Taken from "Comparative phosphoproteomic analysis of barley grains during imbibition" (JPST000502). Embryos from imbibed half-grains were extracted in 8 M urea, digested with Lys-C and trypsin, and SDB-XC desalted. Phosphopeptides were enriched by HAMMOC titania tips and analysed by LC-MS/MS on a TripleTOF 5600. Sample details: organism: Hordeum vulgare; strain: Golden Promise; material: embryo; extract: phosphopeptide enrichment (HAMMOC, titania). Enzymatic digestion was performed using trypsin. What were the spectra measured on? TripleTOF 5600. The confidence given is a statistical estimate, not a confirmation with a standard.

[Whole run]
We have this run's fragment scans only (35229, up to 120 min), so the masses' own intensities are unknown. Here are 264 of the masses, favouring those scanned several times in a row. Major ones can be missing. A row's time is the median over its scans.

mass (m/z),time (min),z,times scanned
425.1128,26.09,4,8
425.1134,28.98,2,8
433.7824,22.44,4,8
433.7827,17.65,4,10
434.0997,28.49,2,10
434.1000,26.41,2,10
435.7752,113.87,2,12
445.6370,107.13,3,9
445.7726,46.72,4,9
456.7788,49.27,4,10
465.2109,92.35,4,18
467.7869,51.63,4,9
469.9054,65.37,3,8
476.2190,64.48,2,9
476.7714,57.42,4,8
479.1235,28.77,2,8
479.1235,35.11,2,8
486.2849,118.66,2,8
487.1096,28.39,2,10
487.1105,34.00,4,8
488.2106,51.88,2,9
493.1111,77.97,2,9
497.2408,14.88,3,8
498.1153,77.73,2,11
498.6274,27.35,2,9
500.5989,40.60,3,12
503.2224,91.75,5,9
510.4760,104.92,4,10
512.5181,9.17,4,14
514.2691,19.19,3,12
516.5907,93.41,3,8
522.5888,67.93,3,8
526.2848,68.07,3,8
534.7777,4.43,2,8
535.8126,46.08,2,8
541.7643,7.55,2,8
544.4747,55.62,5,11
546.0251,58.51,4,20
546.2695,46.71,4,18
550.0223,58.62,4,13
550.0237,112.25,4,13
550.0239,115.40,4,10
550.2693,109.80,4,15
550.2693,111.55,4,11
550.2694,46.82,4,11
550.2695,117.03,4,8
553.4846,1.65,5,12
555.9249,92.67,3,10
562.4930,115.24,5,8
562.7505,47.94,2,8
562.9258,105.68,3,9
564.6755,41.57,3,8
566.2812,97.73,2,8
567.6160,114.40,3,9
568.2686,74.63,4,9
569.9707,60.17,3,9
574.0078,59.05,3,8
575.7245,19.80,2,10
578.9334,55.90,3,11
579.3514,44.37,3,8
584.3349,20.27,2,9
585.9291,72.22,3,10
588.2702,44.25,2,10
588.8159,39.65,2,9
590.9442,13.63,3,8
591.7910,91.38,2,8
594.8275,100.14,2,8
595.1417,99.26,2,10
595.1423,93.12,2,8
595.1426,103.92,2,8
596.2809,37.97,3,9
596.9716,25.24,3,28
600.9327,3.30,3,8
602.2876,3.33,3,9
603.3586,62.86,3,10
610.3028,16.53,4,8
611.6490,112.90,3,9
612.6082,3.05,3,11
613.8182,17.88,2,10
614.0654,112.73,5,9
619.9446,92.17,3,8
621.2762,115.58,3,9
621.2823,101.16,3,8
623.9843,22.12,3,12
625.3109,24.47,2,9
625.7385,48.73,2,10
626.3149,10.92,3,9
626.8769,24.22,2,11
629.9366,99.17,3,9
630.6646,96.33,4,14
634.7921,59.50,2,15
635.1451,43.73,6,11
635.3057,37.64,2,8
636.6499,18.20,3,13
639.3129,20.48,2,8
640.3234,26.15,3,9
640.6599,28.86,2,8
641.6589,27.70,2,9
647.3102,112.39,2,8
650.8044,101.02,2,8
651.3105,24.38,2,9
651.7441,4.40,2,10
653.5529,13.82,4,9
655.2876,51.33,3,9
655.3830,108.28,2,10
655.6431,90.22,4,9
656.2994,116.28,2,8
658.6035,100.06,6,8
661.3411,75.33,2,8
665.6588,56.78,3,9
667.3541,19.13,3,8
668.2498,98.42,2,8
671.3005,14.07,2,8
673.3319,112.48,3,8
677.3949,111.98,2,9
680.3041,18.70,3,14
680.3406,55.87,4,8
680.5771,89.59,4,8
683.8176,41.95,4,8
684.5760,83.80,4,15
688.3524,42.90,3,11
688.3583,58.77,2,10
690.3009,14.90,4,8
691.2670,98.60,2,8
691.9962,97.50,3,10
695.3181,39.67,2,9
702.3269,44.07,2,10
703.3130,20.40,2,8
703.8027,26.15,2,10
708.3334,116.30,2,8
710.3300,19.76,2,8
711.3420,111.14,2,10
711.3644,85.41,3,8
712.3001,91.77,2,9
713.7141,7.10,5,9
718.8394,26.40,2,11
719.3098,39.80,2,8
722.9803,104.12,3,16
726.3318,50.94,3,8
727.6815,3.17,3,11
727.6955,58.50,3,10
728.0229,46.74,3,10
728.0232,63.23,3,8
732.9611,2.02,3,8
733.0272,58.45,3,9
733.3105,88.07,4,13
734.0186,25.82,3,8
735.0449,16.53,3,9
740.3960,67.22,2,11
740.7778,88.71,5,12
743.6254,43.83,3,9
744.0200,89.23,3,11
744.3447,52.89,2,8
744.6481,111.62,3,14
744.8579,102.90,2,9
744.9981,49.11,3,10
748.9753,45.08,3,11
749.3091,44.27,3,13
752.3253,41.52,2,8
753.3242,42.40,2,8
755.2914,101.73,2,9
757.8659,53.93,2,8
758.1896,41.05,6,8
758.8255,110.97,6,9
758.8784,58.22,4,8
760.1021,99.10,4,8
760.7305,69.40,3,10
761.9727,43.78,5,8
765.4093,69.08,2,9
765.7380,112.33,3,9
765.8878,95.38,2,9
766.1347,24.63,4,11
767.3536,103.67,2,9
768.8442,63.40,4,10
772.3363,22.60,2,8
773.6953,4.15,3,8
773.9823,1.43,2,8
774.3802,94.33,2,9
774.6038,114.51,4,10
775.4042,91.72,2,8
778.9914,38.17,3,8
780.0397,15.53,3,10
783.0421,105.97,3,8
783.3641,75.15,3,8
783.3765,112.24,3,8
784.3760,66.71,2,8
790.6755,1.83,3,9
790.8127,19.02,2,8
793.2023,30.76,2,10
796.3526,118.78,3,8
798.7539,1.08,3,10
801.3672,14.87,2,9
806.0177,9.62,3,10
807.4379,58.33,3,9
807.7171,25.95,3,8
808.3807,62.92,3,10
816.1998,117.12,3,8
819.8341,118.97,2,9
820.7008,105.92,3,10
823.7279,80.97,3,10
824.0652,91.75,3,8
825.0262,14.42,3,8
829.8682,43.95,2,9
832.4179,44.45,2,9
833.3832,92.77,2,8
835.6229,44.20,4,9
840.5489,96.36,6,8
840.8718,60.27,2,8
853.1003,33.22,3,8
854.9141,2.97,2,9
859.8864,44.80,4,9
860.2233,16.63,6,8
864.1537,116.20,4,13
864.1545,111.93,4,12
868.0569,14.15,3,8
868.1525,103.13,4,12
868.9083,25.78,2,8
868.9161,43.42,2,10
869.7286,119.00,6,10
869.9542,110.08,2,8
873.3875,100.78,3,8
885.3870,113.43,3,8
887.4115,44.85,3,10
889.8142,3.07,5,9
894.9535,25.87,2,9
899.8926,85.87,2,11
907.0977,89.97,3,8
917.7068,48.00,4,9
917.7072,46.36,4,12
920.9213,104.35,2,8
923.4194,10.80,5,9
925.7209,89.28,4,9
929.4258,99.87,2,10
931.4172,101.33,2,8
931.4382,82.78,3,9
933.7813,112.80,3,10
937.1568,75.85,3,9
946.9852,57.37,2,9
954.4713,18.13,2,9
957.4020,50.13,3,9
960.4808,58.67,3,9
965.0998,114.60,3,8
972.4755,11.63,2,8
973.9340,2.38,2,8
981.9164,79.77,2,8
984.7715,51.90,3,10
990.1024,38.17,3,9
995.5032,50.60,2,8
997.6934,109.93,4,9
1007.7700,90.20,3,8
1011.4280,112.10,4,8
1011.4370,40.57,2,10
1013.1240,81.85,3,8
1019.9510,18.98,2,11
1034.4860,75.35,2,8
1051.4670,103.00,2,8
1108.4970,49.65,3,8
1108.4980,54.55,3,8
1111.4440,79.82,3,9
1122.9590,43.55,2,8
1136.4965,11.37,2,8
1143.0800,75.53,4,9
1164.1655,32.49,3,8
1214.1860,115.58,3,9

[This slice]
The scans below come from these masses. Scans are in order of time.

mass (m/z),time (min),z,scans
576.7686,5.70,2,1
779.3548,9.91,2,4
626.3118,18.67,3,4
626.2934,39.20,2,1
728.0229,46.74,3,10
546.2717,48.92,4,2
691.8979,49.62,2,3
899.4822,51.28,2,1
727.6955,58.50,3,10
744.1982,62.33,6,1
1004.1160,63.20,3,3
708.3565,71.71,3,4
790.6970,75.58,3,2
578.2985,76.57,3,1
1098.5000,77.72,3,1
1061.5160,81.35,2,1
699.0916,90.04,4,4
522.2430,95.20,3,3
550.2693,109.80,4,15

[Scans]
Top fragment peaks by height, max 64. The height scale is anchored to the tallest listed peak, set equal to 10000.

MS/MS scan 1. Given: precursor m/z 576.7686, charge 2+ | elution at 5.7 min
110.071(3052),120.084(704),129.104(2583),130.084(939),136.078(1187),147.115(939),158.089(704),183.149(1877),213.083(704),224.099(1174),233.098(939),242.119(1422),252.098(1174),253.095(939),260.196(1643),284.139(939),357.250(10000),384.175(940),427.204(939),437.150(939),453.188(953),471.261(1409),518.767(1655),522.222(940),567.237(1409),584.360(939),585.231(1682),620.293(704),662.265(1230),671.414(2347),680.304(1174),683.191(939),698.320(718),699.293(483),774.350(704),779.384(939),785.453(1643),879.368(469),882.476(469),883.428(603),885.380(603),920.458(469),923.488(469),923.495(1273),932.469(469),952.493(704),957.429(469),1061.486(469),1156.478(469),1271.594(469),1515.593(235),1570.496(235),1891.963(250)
Top candidate: [Acetyl]-ASS[Phospho]NSGGIPIK
Match probability: 55%
Other contenders: [Acetyl]-AS[Phospho]SNSGGIPIK - 45%
Marked peaks, taking the likeliest candidate:
- 129.104: y1-H2O+
- 130.084: y1-NH3+
- 147.115: y1+
- 260.196: y2+
- 357.250: y3+
- 471.261: y10-H3PO4++
- 585.231: b7-H3PO4+
- 671.414: y7+
- 683.191: b7+
- 698.320: b8-H3PO4+
- 785.453: y8+

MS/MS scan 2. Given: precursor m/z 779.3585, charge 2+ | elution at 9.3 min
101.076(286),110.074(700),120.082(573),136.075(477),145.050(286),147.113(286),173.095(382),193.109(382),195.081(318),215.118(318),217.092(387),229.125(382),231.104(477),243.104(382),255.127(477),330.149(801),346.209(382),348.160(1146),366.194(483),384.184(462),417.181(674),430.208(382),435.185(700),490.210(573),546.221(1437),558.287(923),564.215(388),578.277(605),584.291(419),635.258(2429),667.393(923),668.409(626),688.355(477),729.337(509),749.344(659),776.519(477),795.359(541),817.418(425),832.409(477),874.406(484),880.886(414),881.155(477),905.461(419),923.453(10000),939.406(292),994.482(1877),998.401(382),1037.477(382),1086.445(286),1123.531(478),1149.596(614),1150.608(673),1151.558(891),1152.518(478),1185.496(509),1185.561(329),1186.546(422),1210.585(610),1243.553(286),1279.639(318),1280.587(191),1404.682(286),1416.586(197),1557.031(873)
Top candidate: [Acetyl]-ASFSEAPPGNPDAGAK
Match probability: 90%
Marked peaks:
- 120.082: immonium F
- 147.113: y1+
- 173.095: a2+
- 330.149: b3-H2O+
- 346.209: y4+
- 348.160: b3+
- 417.181: b4-H2O+
- 435.185: b4+
- 546.221: b5-H2O+
- 558.287: y6+
- 635.258: b6+
- 905.461: y10-H2O+
- 923.453: y10+
- 994.482: y11+
- 1123.531: y12+
- 1210.585: y13+

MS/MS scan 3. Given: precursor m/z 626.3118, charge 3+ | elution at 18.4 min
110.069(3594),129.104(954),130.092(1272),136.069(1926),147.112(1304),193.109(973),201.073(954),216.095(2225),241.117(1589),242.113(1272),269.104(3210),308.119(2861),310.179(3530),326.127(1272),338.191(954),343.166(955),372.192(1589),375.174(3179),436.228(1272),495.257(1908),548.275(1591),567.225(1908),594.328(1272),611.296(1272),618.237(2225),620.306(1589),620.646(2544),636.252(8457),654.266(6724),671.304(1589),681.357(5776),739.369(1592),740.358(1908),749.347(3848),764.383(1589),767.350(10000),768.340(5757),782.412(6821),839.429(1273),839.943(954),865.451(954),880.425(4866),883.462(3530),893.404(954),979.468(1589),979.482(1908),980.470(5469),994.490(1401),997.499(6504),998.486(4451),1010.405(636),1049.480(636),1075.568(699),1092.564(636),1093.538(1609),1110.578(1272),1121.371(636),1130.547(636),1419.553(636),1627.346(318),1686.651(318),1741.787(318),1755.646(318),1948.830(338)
Top candidate: HMGPGSSIINTTSVNAYK
Match probability: 99%
Marked peaks:
- 110.069: immonium H
- 129.104: y1-H2O+
- 147.112: y1+
- 242.113: internal-PGS
- 269.104: b2+
- 308.119: b3-H2O+
- 310.179: y2+
- 326.127: b3+
- 375.174: b8-H2O++
- 495.257: y4+
- 548.275: b11++
- 567.225: b6+
- 594.328: y5+
- 620.306: p-H2O+++
- 620.646: p-NH3+++
- 636.252: b7-H2O+
- 654.266: b7+
- 681.357: y6+
- 740.358: b15-NH3++
- 749.347: b8-H2O+
- 764.383: y7-H2O+
- 767.350: b8+
- 782.412: y7+
- 865.451: y8-H2O+
- 880.425: b9+
- 883.462: y8+
- 979.482: y9-H2O+
- 980.470: y9-NH3+
- 994.490: b10+
- 997.499: y9+
- 1092.564: y10-H2O+
- 1093.538: y10-NH3+
- 1110.578: y10+

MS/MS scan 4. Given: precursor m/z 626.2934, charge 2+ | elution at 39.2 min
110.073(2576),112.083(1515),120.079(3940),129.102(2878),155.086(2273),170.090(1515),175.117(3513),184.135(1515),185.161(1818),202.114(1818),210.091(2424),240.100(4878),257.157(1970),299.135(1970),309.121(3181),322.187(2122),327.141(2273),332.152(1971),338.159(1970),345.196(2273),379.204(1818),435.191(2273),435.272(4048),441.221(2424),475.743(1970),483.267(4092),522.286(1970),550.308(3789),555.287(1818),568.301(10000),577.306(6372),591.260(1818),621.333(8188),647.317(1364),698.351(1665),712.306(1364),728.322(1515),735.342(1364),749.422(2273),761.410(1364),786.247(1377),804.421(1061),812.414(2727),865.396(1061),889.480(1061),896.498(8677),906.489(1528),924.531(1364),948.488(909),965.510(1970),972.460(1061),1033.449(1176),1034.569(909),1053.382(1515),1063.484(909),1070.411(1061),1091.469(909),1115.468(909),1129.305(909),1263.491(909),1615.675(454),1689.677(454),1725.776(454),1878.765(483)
Top candidate: STS[Phospho]FKADIFR
Match probability: 98%
Marked peaks:
- 120.079: immonium F
- 175.117: y1+
- 322.187: y2+
- 435.272: y3+
- 483.267: y8-H3PO4++
- 550.308: y4+
- 577.306: p-H3PO4++
- 621.333: y5+
- 749.422: y6+
- 896.498: y7+
- 965.510: y8-H3PO4+
- 1063.484: y8+

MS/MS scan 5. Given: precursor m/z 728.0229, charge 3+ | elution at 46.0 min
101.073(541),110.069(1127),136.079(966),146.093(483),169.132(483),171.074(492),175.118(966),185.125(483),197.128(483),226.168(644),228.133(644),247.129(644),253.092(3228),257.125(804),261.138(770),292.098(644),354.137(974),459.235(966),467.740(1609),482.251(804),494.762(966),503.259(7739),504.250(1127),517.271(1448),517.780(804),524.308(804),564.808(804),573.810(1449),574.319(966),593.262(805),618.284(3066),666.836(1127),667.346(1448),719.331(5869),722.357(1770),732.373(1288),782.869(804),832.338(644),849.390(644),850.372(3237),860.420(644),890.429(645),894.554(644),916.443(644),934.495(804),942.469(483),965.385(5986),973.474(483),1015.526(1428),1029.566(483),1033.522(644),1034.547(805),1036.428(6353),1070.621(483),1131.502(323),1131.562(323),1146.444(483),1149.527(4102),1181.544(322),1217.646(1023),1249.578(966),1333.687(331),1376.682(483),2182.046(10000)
Top candidate: DHTKPVQQVLADMTN[Deamidated]GGVDR
Match probability: 99%
Marked peaks:
- 110.069: immonium H
- 169.132: internal-PV-CO
- 175.118: y1+
- 197.128: internal-PV
- 228.133: internal-VQ
- 253.092: b2+
- 257.125: internal-QQ
- 354.137: b3+
- 459.235: b8-NH3++
- 467.740: b8++
- 503.259: y5+
- 517.271: b9++
- 564.808: b10-H2O++
- 573.810: b10++
- 618.284: y6+
- 666.836: b12++
- 719.331: y7+
- 722.357: p-NH3+++
- 732.373: b13++
- 850.372: y8+
- 860.420: b16-NH3++
- 965.385: y9+
- 1015.526: b9-H2O+
- 1033.522: b9+
- 1036.428: y10+
- 1131.502: y11-H2O+
- 1149.527: y11+
- 1217.646: b11+
- 2182.046: p+

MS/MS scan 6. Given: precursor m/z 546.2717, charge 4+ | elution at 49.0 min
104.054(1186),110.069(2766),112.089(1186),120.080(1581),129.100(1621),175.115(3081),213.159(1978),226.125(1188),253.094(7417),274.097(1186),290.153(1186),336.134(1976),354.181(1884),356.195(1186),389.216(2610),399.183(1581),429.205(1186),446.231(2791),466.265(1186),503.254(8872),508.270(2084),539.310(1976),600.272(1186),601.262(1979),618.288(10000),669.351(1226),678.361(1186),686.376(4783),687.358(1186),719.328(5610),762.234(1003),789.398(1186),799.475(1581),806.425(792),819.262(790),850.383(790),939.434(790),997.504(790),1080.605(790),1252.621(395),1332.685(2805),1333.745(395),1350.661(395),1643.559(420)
Same neutral mass as scan 5, at another charge, but 3 min later. The peaks in common include that scan's b2+, y5+, y6+, y7+ and y8+.
Top candidate: DHTKPVQQVLADMTN[Deamidated]GGVDR
Match probability: 99%
Marked peaks:
- 104.054: immonium M
- 110.069: immonium H
- 112.089: immonium R-NH3
- 213.159: internal-VL
- 253.094: b2+
- 290.153: b5++
- 336.134: b3-H2O+
- 356.195: internal-VQQ
- 389.216: y3+
- 429.205: y4-NH3+
- 446.231: y4+
- 503.254: y5+
- 508.270: b9-H2O++
- 600.272: y6-H2O+
- 601.262: y6-NH3+
- 618.288: y6+
- 678.361: b6+
- 719.328: y7+
- 789.398: b7-NH3+
- 806.425: b7+
- 850.383: y8+
- 1332.685: b12+

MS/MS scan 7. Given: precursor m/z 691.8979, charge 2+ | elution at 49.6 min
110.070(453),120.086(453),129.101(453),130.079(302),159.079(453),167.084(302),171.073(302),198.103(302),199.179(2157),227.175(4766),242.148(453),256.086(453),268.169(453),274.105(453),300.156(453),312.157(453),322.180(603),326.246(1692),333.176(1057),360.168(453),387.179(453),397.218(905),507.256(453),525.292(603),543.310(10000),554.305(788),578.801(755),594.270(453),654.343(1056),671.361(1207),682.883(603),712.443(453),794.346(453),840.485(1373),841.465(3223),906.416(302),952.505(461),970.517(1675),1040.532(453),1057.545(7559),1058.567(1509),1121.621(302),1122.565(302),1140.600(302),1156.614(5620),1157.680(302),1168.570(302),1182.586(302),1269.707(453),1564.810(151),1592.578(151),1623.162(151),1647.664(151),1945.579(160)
Top candidate: LLVSEGLQPLGEK
Match probability: 99%
Marked peaks:
- 129.101: y1-H2O+
- 199.179: a2+
- 227.175: b2+
- 242.148: internal-LQ
- 274.105: internal-SEG
- 300.156: internal-EGL
- 326.246: b3+
- 333.176: y3+
- 543.310: y5+
- 654.343: y6-NH3+
- 671.361: y6+
- 682.883: p-H2O++
- 840.485: b8+
- 841.465: y8+
- 952.505: y9-H2O+
- 970.517: y9+
- 1040.532: y10-NH3+
- 1057.545: y10+
- 1156.614: y11+
- 1269.707: y12+

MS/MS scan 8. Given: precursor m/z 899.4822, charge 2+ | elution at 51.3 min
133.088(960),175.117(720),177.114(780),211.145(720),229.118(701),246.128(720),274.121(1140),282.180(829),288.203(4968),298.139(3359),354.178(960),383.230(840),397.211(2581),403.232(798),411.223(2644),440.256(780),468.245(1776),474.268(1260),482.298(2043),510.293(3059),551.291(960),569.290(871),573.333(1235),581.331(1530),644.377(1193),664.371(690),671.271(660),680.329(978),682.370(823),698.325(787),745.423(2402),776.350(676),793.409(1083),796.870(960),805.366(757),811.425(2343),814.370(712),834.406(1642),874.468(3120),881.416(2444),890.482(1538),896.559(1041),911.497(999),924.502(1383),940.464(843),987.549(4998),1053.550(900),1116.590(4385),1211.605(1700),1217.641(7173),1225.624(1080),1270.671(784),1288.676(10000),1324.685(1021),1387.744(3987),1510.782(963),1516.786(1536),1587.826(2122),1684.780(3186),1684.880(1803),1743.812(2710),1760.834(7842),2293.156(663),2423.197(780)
Top candidate: IPAEVATEIETAVADLR
Match probability: 99%
Marked peaks:
- 175.117: y1+
- 211.145: b2+
- 229.118: internal-EV
- 282.180: b3+
- 288.203: y2+
- 298.139: internal-PAE
- 383.230: a4+
- 397.211: internal-PAEV
- 403.232: y3+
- 411.223: b4+
- 468.245: internal-PAEVA
- 474.268: y4+
- 482.298: a5+
- 510.293: b5+
- 569.290: internal-PAEVAT
- 573.333: y5+
- 581.331: b6+
- 644.377: y6+
- 664.371: b7-H2O+
- 682.370: b7+
- 745.423: y7+
- 793.409: b8-H2O+
- 811.425: b8+
- 874.468: y8+
- 890.482: p-H2O++
- 924.502: b9+
- 987.549: y9+
- 1053.550: b10+
- 1116.590: y10+
- 1217.641: y11+
- 1225.624: b12+
- 1270.671: y12-H2O+
- 1288.676: y12+
- 1324.685: b13+
- 1387.744: y13+
- 1510.782: b15+
- 1516.786: y14+
- 1587.826: y15+
- 1684.880: y16+

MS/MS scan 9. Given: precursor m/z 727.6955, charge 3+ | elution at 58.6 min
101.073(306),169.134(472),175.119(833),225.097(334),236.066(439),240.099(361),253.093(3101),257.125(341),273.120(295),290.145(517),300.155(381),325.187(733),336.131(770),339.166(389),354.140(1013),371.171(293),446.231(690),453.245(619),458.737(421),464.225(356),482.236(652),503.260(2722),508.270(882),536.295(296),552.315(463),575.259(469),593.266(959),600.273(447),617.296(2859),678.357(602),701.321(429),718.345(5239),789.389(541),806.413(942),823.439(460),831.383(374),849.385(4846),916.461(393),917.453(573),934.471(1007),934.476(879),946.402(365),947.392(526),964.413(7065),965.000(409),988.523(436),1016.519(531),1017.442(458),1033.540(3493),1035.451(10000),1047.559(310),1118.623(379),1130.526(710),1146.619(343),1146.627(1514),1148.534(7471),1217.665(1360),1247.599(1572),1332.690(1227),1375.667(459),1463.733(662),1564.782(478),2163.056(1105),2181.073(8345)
Compared with scan 5, the neutral mass is about 0.98 Da lighter. Shared peaks include scan 5's b2+, b3+, b9+, b11+, y1+ and y5+. Shifted by that mass: that scan's y6+ to 617.296, y7+ to 718.345, y8+ to 849.385, y9+ to 964.413, y10+ to 1035.451.
Top candidate: DHTKPVQQVLADMTNGGVDR
Match probability: 99%
Marked peaks:
- 175.119: y1+
- 225.097: a2+
- 253.093: b2+
- 257.125: internal-QQ
- 273.120: y2-NH3+
- 290.145: y2+
- 300.155: internal-LAD
- 325.187: internal-PVQ
- 336.131: b3-H2O+
- 354.140: b3+
- 446.231: y4+
- 453.245: internal-PVQQ
- 458.737: b8-H2O++
- 464.225: b4-H2O+
- 482.236: b4+
- 503.260: y5+
- 508.270: b9-H2O++
- 552.315: internal-PVQQV
- 600.273: y6-NH3+
- 617.296: y6+
- 678.357: b6+
- 701.321: y7-NH3+
- 718.345: y7+
- 789.389: b7-NH3+
- 806.413: b7+
- 831.383: y8-H2O+
- 849.385: y8+
- 916.461: b8-H2O+
- 917.453: b8-NH3+
- 934.476: b8+
- 946.402: y9-H2O+
- 947.392: y9-NH3+
- 964.413: y9+
- 965.000: y18++
- 1016.519: b9-NH3+
- 1017.442: y10-H2O+
- 1033.540: b9+
- 1035.451: y10+
- 1118.623: a10+
- 1130.526: y11-H2O+
- 1146.627: b10+
- 1148.534: y11+
- 1217.665: b11+
- 1247.599: y12+
- 1332.690: b12+
- 1375.667: y13+
- 1463.733: b13+
- 1564.782: b14+
- 2181.073: p+

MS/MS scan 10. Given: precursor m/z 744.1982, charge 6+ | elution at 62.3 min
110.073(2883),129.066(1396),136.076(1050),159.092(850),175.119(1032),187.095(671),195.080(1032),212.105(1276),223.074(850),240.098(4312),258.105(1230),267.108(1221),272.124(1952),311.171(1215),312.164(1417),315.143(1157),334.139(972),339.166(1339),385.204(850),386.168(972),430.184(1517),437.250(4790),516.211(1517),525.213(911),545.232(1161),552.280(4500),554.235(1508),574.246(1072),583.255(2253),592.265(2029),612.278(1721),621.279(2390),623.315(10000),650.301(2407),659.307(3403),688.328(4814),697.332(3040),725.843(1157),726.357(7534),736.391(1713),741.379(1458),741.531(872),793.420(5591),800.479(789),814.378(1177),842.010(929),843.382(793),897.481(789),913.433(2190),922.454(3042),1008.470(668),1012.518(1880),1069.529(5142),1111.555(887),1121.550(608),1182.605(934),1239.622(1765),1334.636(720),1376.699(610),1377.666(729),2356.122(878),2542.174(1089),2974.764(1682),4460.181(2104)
Top candidate: EQVDGVLYHEVVHVWQWGLQDYHEHHGIFEGIADYVR
Match probability: 90%
Marked peaks:
- 110.073: immonium H
- 136.076: immonium Y
- 159.092: immonium W
- 175.119: y1+
- 240.098: b2-H2O+
- 258.105: b2+
- 267.108: internal-HE
- 272.124: internal-VDG
- 312.164: y5++
- 315.143: internal-WQ
- 334.139: internal-FEG
- 339.166: b3-H2O+
- 437.250: y3+
- 552.280: y4+
- 623.315: y5+
- 736.391: y6+
- 741.379: b7+
- 793.420: y7+
- 922.454: y8+
- 1069.529: y9+
- 1182.605: y10+
- 1239.622: y11+
- 1376.699: y12+
- 2356.122: y20+
- 2542.174: y21+

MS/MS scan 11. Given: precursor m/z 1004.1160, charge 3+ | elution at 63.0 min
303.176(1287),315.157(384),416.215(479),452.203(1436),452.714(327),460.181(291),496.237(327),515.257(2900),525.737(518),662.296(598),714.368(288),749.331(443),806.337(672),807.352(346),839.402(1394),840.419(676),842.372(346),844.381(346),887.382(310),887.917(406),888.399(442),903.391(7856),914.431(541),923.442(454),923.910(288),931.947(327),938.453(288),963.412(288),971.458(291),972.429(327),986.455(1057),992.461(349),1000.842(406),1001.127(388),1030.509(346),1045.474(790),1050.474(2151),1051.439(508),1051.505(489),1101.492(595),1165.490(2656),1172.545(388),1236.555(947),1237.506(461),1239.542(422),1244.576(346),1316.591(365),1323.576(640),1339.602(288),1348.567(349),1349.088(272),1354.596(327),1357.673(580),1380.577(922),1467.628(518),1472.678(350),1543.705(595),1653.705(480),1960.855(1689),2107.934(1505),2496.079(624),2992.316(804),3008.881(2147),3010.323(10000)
Top candidate: SVQTSQS[Phospho]PIHVLDASGSADFPGSM[Oxidation]PDQR
Match probability: 85%
Other contenders: SVQTS[Phospho]QSPIHVLDASGSADFPGSM[Oxidation]PDQR - 10%
Marked peaks, taking the likeliest candidate:
- 303.176: y2+
- 416.215: b4+
- 452.203: y8++
- 515.257: y4+
- 525.737: y9++
- 662.296: y5+
- 749.331: y6+
- 806.337: y7+
- 807.352: b15-NH3++
- 839.402: y8-CH4SO+
- 844.381: b16++
- 887.917: b17++
- 903.391: y8+
- 914.431: b18-H2O++
- 931.947: b19-H3PO4++
- 971.458: p-H3PO4+++
- 972.429: b19-NH3++
- 1045.474: b20-H2O++
- 1050.474: y9+
- 1101.492: y10-CH4SO+
- 1165.490: y10+
- 1236.555: y11+
- 1239.542: b24-H2O++
- 1244.576: b11+
- 1316.591: y13-CH4SO+
- 1323.576: y12+
- 1339.602: y25-H2O++
- 1348.567: y25++
- 1354.596: b26++
- 1357.673: b12+
- 1380.577: y13+
- 1467.628: y14+
- 1472.678: b13+
- 1543.705: b14+
- 1653.705: y16+
- 1960.855: b19+
- 2107.934: b20+
- 2496.079: b24+
- 3010.323: p+

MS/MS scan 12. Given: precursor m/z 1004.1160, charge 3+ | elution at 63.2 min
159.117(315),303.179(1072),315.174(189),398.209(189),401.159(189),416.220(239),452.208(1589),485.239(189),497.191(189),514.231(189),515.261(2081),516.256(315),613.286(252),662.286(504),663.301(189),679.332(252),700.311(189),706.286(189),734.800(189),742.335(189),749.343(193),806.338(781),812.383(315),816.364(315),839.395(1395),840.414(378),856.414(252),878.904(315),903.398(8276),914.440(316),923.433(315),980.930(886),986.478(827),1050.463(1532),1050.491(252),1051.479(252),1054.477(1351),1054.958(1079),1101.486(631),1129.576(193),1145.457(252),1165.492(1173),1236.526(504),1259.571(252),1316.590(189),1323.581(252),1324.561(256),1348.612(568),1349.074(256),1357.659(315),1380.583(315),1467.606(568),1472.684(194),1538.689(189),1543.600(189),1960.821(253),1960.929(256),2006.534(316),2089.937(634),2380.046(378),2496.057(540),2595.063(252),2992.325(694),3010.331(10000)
Same precursor as scan 11 and at about the same time. Shared peaks include scan 11's y7+, y8+, y8++, y9+, y10+, y12+, y13+ and y14+.
Top candidate: SVQTSQS[Phospho]PIHVLDASGSADFPGSM[Oxidation]PDQR
Match probability: 90%
Other contenders: SVQTS[Phospho]QSPIHVLDASGSADFPGSM[Oxidation]PDQR - 5%
Marked peaks, taking the likeliest candidate:
- 303.179: y2+
- 398.209: b4-H2O+
- 416.220: b4+
- 452.208: y8++
- 485.239: b5-H2O+
- 515.261: y4+
- 613.286: b6-H2O+
- 662.286: y5+
- 679.332: b12++
- 806.338: y7+
- 878.904: b17-H2O++
- 903.398: y8+
- 923.433: b18++
- 980.930: b19++
- 986.478: y9-CH4SO+
- 1050.463: y9+
- 1054.477: b20++
- 1165.492: y10+
- 1236.526: y11+
- 1259.571: y12-CH4SO+
- 1316.590: y13-CH4SO+
- 1323.581: y12+
- 1348.612: y25++
- 1357.659: b12+
- 1380.583: y13+
- 1467.606: y14+
- 1472.684: b13+
- 2089.937: b20-H2O+
- 2380.046: y22+
- 2496.057: b24+
- 3010.331: p+

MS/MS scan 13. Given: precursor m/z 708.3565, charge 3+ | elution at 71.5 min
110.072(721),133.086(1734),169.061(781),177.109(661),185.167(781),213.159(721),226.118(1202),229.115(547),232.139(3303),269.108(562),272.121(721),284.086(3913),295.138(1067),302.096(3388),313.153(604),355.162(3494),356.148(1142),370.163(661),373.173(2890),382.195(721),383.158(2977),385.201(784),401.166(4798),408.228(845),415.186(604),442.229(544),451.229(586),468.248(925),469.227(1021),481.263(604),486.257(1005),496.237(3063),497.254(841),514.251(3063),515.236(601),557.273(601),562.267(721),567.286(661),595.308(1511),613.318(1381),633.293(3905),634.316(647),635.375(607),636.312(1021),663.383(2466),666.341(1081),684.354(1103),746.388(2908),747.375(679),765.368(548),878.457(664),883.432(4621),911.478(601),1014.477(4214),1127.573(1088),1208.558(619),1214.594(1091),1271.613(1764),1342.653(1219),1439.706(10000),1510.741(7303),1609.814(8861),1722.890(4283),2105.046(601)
Top candidate: EGDVIVAPAGSIMHLANTDGR
Match probability: 99%
Marked peaks:
- 110.072: immonium H
- 169.061: b2-H2O+
- 213.159: internal-VI
- 226.118: internal-PAG
- 232.139: y2+
- 269.108: internal-MH
- 272.121: internal-GDV
- 284.086: b3-H2O+
- 302.096: b3+
- 313.153: internal-PAGS
- 373.173: a4+
- 383.158: b4-H2O+
- 401.166: b4+
- 442.229: y8++
- 486.257: a5+
- 496.237: b5-H2O+
- 514.251: b5+
- 557.273: internal-PAGSIM
- 595.308: b6-H2O+
- 613.318: b6+
- 633.293: y6+
- 636.312: y12++
- 666.341: b7-H2O+
- 684.354: b7+
- 746.388: y7+
- 883.432: y8+
- 911.478: y18++
- 1014.477: y9+
- 1127.573: y10+
- 1214.594: y11+
- 1271.613: y12+
- 1342.653: y13+
- 1439.706: y14+
- 1510.741: y15+
- 1609.814: y16+
- 1722.890: y17+

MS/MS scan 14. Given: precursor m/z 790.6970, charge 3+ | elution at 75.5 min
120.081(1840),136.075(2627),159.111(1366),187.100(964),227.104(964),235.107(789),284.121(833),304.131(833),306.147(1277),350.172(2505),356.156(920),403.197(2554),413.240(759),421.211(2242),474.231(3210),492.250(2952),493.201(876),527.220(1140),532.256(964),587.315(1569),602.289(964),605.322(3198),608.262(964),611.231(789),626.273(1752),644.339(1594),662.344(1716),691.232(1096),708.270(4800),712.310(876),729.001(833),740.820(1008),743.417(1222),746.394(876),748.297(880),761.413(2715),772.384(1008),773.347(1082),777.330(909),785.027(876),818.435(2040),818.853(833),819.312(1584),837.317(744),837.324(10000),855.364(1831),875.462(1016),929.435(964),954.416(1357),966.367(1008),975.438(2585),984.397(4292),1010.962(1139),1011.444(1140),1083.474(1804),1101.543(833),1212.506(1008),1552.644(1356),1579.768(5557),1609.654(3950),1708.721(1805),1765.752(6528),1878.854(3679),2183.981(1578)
Top candidate: SVYAALGVGGGPEEVFPGC[Glutathione]QK
Match probability: 85%
Marked peaks:
- 120.081: immonium F
- 136.075: immonium Y
- 159.111: a2+
- 227.104: internal-PE
- 235.107: internal-YA
- 306.147: internal-YAA
- 350.172: b3+
- 403.197: b4-H2O+
- 421.211: b4+
- 474.231: b5-H2O+
- 492.250: b5+
- 587.315: b6-H2O+
- 605.322: b6+
- 644.339: b7-H2O+
- 662.344: b7+
- 743.417: b8-H2O+
- 761.413: b8+
- 785.027: p-NH3+++
- 818.435: b9+
- 837.324: y5+
- 875.462: b10+
- 975.438: y17++
- 984.397: y6+
- 1010.962: y18++
- 1083.474: y7+
- 1212.506: y8+
- 1552.644: y12+
- 1609.654: y13+
- 1708.721: y14+
- 1765.752: y15+
- 1878.854: y16+
- 2183.981: y19+

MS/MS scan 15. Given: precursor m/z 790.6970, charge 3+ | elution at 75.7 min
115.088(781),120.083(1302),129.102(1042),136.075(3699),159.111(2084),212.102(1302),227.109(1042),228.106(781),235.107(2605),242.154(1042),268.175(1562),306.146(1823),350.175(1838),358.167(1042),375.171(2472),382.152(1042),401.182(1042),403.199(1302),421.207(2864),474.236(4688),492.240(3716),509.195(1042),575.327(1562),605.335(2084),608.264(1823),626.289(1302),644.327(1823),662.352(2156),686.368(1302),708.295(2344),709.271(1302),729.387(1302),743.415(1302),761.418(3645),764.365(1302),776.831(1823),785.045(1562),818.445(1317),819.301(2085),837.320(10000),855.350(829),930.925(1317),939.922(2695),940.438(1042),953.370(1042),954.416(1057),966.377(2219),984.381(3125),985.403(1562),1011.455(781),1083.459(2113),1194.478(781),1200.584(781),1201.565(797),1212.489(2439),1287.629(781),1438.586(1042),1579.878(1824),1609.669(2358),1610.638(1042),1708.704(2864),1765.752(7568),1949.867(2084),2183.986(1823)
The same precursor as scan 14 and at about the same time. Recurring here: that scan's y5+, y6+, y7+, y8+, y13+, y14+, y15+ and y19+.
Top candidate: SVYAALGVGGGPEEVFPGC[Glutathione]QK
Match probability: 85%
Marked peaks:
- 120.083: immonium F
- 129.102: y1-H2O+
- 136.075: immonium Y
- 159.111: a2+
- 212.102: internal-GGP
- 235.107: internal-YA
- 306.146: internal-YAA
- 350.175: b3+
- 403.199: b4-H2O+
- 421.207: b4+
- 474.236: b5-H2O+
- 492.240: b5+
- 605.335: b6+
- 662.352: b7+
- 743.415: b8-H2O+
- 761.418: b8+
- 776.831: y12++
- 818.445: b9+
- 837.320: y5+
- 930.925: y16-H2O++
- 939.922: y16++
- 984.381: y6+
- 1083.459: y7+
- 1194.478: y8-H2O+
- 1212.489: y8+
- 1287.629: b14+
- 1438.586: y10+
- 1609.669: y13+
- 1708.704: y14+
- 1765.752: y15+
- 1949.867: y17+
- 2183.986: y19+

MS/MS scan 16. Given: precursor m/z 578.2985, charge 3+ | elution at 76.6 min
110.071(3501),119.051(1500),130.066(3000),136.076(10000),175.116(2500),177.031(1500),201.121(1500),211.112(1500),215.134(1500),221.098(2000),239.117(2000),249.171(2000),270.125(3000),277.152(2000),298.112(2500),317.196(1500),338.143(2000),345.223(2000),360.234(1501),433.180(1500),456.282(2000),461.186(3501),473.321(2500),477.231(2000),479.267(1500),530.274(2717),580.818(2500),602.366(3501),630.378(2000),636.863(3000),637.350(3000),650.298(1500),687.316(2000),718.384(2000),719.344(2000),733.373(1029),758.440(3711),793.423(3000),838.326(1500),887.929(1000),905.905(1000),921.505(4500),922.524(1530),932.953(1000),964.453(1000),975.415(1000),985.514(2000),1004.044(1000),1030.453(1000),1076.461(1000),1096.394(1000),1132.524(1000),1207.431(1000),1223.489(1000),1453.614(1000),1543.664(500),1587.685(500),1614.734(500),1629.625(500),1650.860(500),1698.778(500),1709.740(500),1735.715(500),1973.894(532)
Top candidate: [Gln->pyro-Glu]-QWYLTHYGVEIGRK
Match probability: 99%
Marked peaks:
- 110.071: immonium H
- 136.076: immonium Y
- 270.125: a2+
- 360.234: y3+
- 433.180: a3+
- 461.186: b3+
- 473.321: y4+
- 602.366: y5+
- 636.863: y11++
- 687.316: b11++
- 718.384: y12++
- 758.440: y7+
- 921.505: y8+

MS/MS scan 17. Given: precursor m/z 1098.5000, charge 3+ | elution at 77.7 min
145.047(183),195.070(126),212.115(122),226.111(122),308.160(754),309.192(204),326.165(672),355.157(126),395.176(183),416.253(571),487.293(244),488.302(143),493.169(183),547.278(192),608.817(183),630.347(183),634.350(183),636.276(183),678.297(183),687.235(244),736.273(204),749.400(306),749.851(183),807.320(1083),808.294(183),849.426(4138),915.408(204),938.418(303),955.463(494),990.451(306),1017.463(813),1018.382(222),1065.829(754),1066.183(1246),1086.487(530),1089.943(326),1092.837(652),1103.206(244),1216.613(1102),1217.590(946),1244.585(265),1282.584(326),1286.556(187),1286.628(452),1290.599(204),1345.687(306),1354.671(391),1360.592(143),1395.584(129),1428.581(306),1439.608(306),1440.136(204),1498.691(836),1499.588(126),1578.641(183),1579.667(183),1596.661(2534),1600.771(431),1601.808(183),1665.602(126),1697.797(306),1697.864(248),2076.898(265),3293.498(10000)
Top candidate: APHNEEEPISLS[Phospho]PDPPGTEPEQIDFAPATK
Match probability: 85%
Marked peaks:
- 416.253: y4+
- 487.293: y5+
- 493.169: internal-LS[Phospho]PD
- 608.817: y11++
- 634.350: y6+
- 678.297: b6+
- 749.851: b14-H3PO4++
- 807.320: b7+
- 849.426: y16++
- 915.408: b17-H2O++
- 955.463: y18++
- 990.451: b19-H3PO4++
- 1017.463: b9+
- 1065.829: p-H3PO4+++
- 1086.487: b10-H2O+
- 1092.837: p-NH3+++
- 1216.613: y11+
- 1217.590: b11+
- 1345.687: y12+
- 1395.584: b25-NH3++
- 1439.608: b26++
- 1498.691: b14-H3PO4+
- 1578.641: b14-H2O+
- 1596.661: b14+
- 1600.771: y15+
- 1697.864: y16+
- 2076.898: y19+
- 3293.498: p+

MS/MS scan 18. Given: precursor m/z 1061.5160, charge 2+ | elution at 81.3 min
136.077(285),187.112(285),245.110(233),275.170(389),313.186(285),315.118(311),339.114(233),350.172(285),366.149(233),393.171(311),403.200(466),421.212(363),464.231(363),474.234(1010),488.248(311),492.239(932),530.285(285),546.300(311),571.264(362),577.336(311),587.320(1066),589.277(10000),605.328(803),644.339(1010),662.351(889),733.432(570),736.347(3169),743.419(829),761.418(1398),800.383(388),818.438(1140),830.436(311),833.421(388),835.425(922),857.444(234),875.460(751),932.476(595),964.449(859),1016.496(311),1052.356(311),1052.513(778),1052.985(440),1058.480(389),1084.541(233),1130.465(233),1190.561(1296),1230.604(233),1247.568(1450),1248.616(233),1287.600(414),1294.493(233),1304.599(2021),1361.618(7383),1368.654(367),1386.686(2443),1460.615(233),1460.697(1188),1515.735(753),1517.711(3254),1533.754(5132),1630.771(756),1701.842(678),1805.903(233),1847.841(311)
Relative to scan 14, this peptide measures about 248.05 Da lighter. Recurring here: scan 14's b3+, b4+, b5+, b6+, b7+, b8+, b9+ and b10+. Moved by the same mass: scan 14's y5+ to 589.277, y6+ to 736.347, y7+ to 835.425, y8+ to 964.449, y12+ to 1304.599.
Top candidate: SVYAALGVGGGPEEVFPGC[Carbamidomethyl]QK
Match probability: 99%
Marked peaks:
- 136.077: immonium Y
- 275.170: y2+
- 313.186: internal-AALG
- 350.172: b3+
- 403.200: b4-H2O+
- 421.212: b4+
- 474.234: b5-H2O+
- 492.239: b5+
- 577.336: a6+
- 587.320: b6-H2O+
- 589.277: y5+
- 605.328: b6+
- 644.339: b7-H2O+
- 662.351: b7+
- 736.347: y6+
- 743.419: b8-H2O+
- 761.418: b8+
- 818.438: b9+
- 835.425: y7+
- 857.444: b10-H2O+
- 875.460: b10+
- 932.476: b11+
- 964.449: y8+
- 1052.513: p-H2O++
- 1052.985: p-NH3++
- 1190.561: y10+
- 1247.568: y11+
- 1287.600: b14+
- 1304.599: y12+
- 1361.618: y13+
- 1368.654: b15-H2O+
- 1386.686: b15+
- 1460.697: y14+
- 1515.735: b16-H2O+
- 1517.711: y15+
- 1533.754: b16+
- 1630.771: y16+
- 1701.842: y17+
- 1847.841: b19+

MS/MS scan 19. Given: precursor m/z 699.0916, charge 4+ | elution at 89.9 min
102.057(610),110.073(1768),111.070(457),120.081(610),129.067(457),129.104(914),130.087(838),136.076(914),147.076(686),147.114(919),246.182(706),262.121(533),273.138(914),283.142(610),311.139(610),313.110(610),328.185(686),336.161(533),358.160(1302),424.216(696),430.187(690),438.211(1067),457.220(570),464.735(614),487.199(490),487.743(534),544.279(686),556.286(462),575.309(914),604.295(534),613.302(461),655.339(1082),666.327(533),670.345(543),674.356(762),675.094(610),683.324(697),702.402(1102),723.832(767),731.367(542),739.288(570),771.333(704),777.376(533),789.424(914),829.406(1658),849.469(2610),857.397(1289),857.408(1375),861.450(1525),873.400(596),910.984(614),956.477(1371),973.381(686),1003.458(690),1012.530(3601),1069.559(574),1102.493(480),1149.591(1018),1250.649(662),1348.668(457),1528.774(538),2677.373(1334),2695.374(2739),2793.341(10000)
Top candidate: SSSS[Phospho]PRGPHVIFNPTHYFVEEVVK
Match probability: 55%
Other contenders: S[Phospho]SSSPRGPHVIFNPTHYFVEEVVK - 15%; SS[Phospho]SSPRGPHVIFNPTHYFVEEVVK - 15%; SSS[Phospho]SPRGPHVIFNPTHYFVEEVVK - 10%
Marked peaks, taking the likeliest candidate:
- 110.073: immonium H
- 120.081: immonium F
- 129.104: y1-H2O+
- 130.087: y1-NH3+
- 136.076: immonium Y
- 147.076: a2+
- 147.114: y1+
- 246.182: y2+
- 262.121: internal-FN
- 283.142: internal-YF-CO
- 311.139: internal-YF
- 358.160: b10+++
- 438.211: b9-H3PO4++
- 487.199: b9++
- 487.743: b10-H3PO4++
- 544.279: b11-H3PO4++
- 575.309: y9++
- 674.356: y11++
- 702.402: y6+
- 723.832: b13++
- 731.367: y12++
- 739.288: b7+
- 849.469: y7+
- 861.450: y14++
- 910.984: y15++
- 973.381: b9+
- 1012.530: y8+
- 1149.591: y9+
- 1250.649: y10+
- 1348.668: b13-H3PO4+
- 2793.341: p+

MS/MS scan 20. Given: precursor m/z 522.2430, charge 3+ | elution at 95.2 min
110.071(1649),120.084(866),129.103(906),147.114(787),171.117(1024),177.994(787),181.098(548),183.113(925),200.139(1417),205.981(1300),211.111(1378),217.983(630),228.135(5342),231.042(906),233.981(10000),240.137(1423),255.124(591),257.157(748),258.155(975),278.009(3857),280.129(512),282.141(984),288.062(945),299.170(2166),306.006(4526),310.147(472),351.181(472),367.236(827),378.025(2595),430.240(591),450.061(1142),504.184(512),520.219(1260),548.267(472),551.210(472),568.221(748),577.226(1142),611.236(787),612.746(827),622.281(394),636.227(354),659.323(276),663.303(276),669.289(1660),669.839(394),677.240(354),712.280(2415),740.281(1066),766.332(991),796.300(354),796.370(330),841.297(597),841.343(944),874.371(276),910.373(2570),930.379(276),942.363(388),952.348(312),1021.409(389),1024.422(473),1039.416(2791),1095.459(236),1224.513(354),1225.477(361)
Top candidate: LNIANPTTGC[Glutathione]QK
Match probability: 85%
Marked peaks:
- 129.103: y1-H2O+
- 147.114: y1+
- 200.139: a2+
- 211.111: b2-NH3+
- 228.135: b2+
- 299.170: internal-NIA
- 520.219: y7++
- 568.221: y8-H2O++
- 577.226: y8++
- 612.746: y9++
- 669.289: y10++
- 740.281: y4+
- 942.363: y6+
- 1021.409: y7-H2O+
- 1039.416: y7+
- 1224.513: y9+

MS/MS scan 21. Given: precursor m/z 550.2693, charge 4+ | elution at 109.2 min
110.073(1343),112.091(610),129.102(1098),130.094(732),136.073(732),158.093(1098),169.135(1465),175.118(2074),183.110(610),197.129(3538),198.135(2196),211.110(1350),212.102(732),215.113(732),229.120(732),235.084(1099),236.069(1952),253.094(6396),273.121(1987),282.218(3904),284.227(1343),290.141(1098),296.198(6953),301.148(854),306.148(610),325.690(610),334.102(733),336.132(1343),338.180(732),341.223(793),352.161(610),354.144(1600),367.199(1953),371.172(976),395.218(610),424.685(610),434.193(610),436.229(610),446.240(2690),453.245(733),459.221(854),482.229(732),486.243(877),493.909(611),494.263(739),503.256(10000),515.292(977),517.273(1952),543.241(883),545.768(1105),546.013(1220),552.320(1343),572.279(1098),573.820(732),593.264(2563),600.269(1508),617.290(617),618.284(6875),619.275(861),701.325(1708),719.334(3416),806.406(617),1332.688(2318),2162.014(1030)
Top candidate: DHTKPVQQVLADM[Oxidation]TN[Deamidated]GGVDR
Match probability: 40%
Marked peaks:
- 110.073: immonium H
- 158.093: y1-NH3+
- 169.135: internal-PV-CO
- 175.118: y1+
- 197.129: internal-PV
- 235.084: b2-H2O+
- 253.094: b2+
- 273.121: y2-NH3+
- 290.141: y2+
- 336.132: b3-H2O+
- 354.144: b3+
- 424.685: y8-H2O++
- 446.240: y4+
- 453.245: internal-PVQQ
- 459.221: b8-NH3++
- 482.229: b4+
- 493.909: b13+++
- 503.256: y5+
- 517.273: b9++
- 545.768: p-H2O++++
- 546.013: p-NH3++++
- 573.820: b10++
- 600.269: y6-H2O+
- 618.284: y6+
- 701.325: y7-H2O+
- 719.334: y7+
- 806.406: b7+
- 1332.688: b12+

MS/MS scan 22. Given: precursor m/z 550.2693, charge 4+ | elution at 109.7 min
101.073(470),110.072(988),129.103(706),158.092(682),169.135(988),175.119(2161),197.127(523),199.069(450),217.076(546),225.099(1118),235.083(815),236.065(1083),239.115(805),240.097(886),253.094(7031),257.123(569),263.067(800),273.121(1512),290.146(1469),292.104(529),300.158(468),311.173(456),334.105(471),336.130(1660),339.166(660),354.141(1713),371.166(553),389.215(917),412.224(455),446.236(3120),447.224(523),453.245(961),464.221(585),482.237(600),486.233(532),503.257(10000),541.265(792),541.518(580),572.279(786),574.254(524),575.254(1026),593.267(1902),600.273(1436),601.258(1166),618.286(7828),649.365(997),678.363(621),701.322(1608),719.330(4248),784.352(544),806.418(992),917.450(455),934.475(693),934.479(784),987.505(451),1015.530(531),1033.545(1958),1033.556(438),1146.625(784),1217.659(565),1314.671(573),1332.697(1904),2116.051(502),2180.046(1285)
Against scan 6, this peptide measures about 15.99 Da heavier. Shared peaks include scan 6's b6+, b7+, b12+, y3+, y4+, y5+, y6+ and y7+.
Top candidate: DHTKPVQQVLADM[Oxidation]TN[Deamidated]GGVDR
Match probability: 90%
Marked peaks:
- 110.072: immonium H
- 158.092: y1-NH3+
- 169.135: internal-PV-CO
- 175.119: y1+
- 197.127: internal-PV
- 225.099: a2+
- 235.083: b2-H2O+
- 239.115: internal-HT
- 253.094: b2+
- 257.123: internal-QQ
- 273.121: y2-NH3+
- 290.146: y2+
- 300.158: internal-LAD
- 334.105: internal-ADM[Oxidation]
- 336.130: b3-H2O+
- 354.141: b3+
- 389.215: y3+
- 446.236: y4+
- 453.245: internal-PVQQ
- 464.221: b4-H2O+
- 482.237: b4+
- 486.233: y5-NH3+
- 503.257: y5+
- 574.254: y11-H2O++
- 600.273: y6-H2O+
- 601.258: y6-NH3+
- 618.286: y6+
- 678.363: b6+
- 701.322: y7-H2O+
- 719.330: y7+
- 806.418: b7+
- 917.450: b8-NH3+
- 934.475: b8+
- 1015.530: b9-H2O+
- 1033.545: b9+
- 1146.625: b10+
- 1217.659: b11+
- 1314.671: b12-H2O+
- 1332.697: b12+

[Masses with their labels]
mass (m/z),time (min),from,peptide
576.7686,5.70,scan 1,[Acetyl]-ASS[Phospho]NSGGIPIK (site uncertain)
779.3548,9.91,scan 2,[Acetyl]-ASFSEAPPGNPDAGAK
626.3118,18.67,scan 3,HMGPGSSIINTTSVNAYK
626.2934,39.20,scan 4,STS[Phospho]FKADIFR
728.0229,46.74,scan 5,DHTKPVQQVLADMTN[Deamidated]GGVDR
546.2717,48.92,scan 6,DHTKPVQQVLADMTN[Deamidated]GGVDR
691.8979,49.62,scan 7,LLVSEGLQPLGEK
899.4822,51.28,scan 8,IPAEVATEIETAVADLR
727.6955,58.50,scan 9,DHTKPVQQVLADMTNGGVDR
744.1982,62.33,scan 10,EQVDGVLYHEVVHVWQWGLQDYHEHHGIFEGIADYVR
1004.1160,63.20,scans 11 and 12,SVQTSQS[Phospho]PIHVLDASGSADFPGSM[Oxidation]PDQR (site uncertain)
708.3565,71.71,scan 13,EGDVIVAPAGSIMHLANTDGR
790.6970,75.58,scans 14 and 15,SVYAALGVGGGPEEVFPGC[Glutathione]QK
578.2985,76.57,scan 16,[Gln->pyro-Glu]-QWYLTHYGVEIGRK
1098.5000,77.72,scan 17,APHNEEEPISLS[Phospho]PDPPGTEPEQIDFAPATK
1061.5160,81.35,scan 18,SVYAALGVGGGPEEVFPGC[Carbamidomethyl]QK
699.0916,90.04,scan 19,SSSS[Phospho]PRGPHVIFNPTHYFVEEVVK (site uncertain)
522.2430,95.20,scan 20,LNIANPTTGC[Glutathione]QK
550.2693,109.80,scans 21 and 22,DHTKPVQQVLADM[Oxidation]TN[Deamidated]GGVDR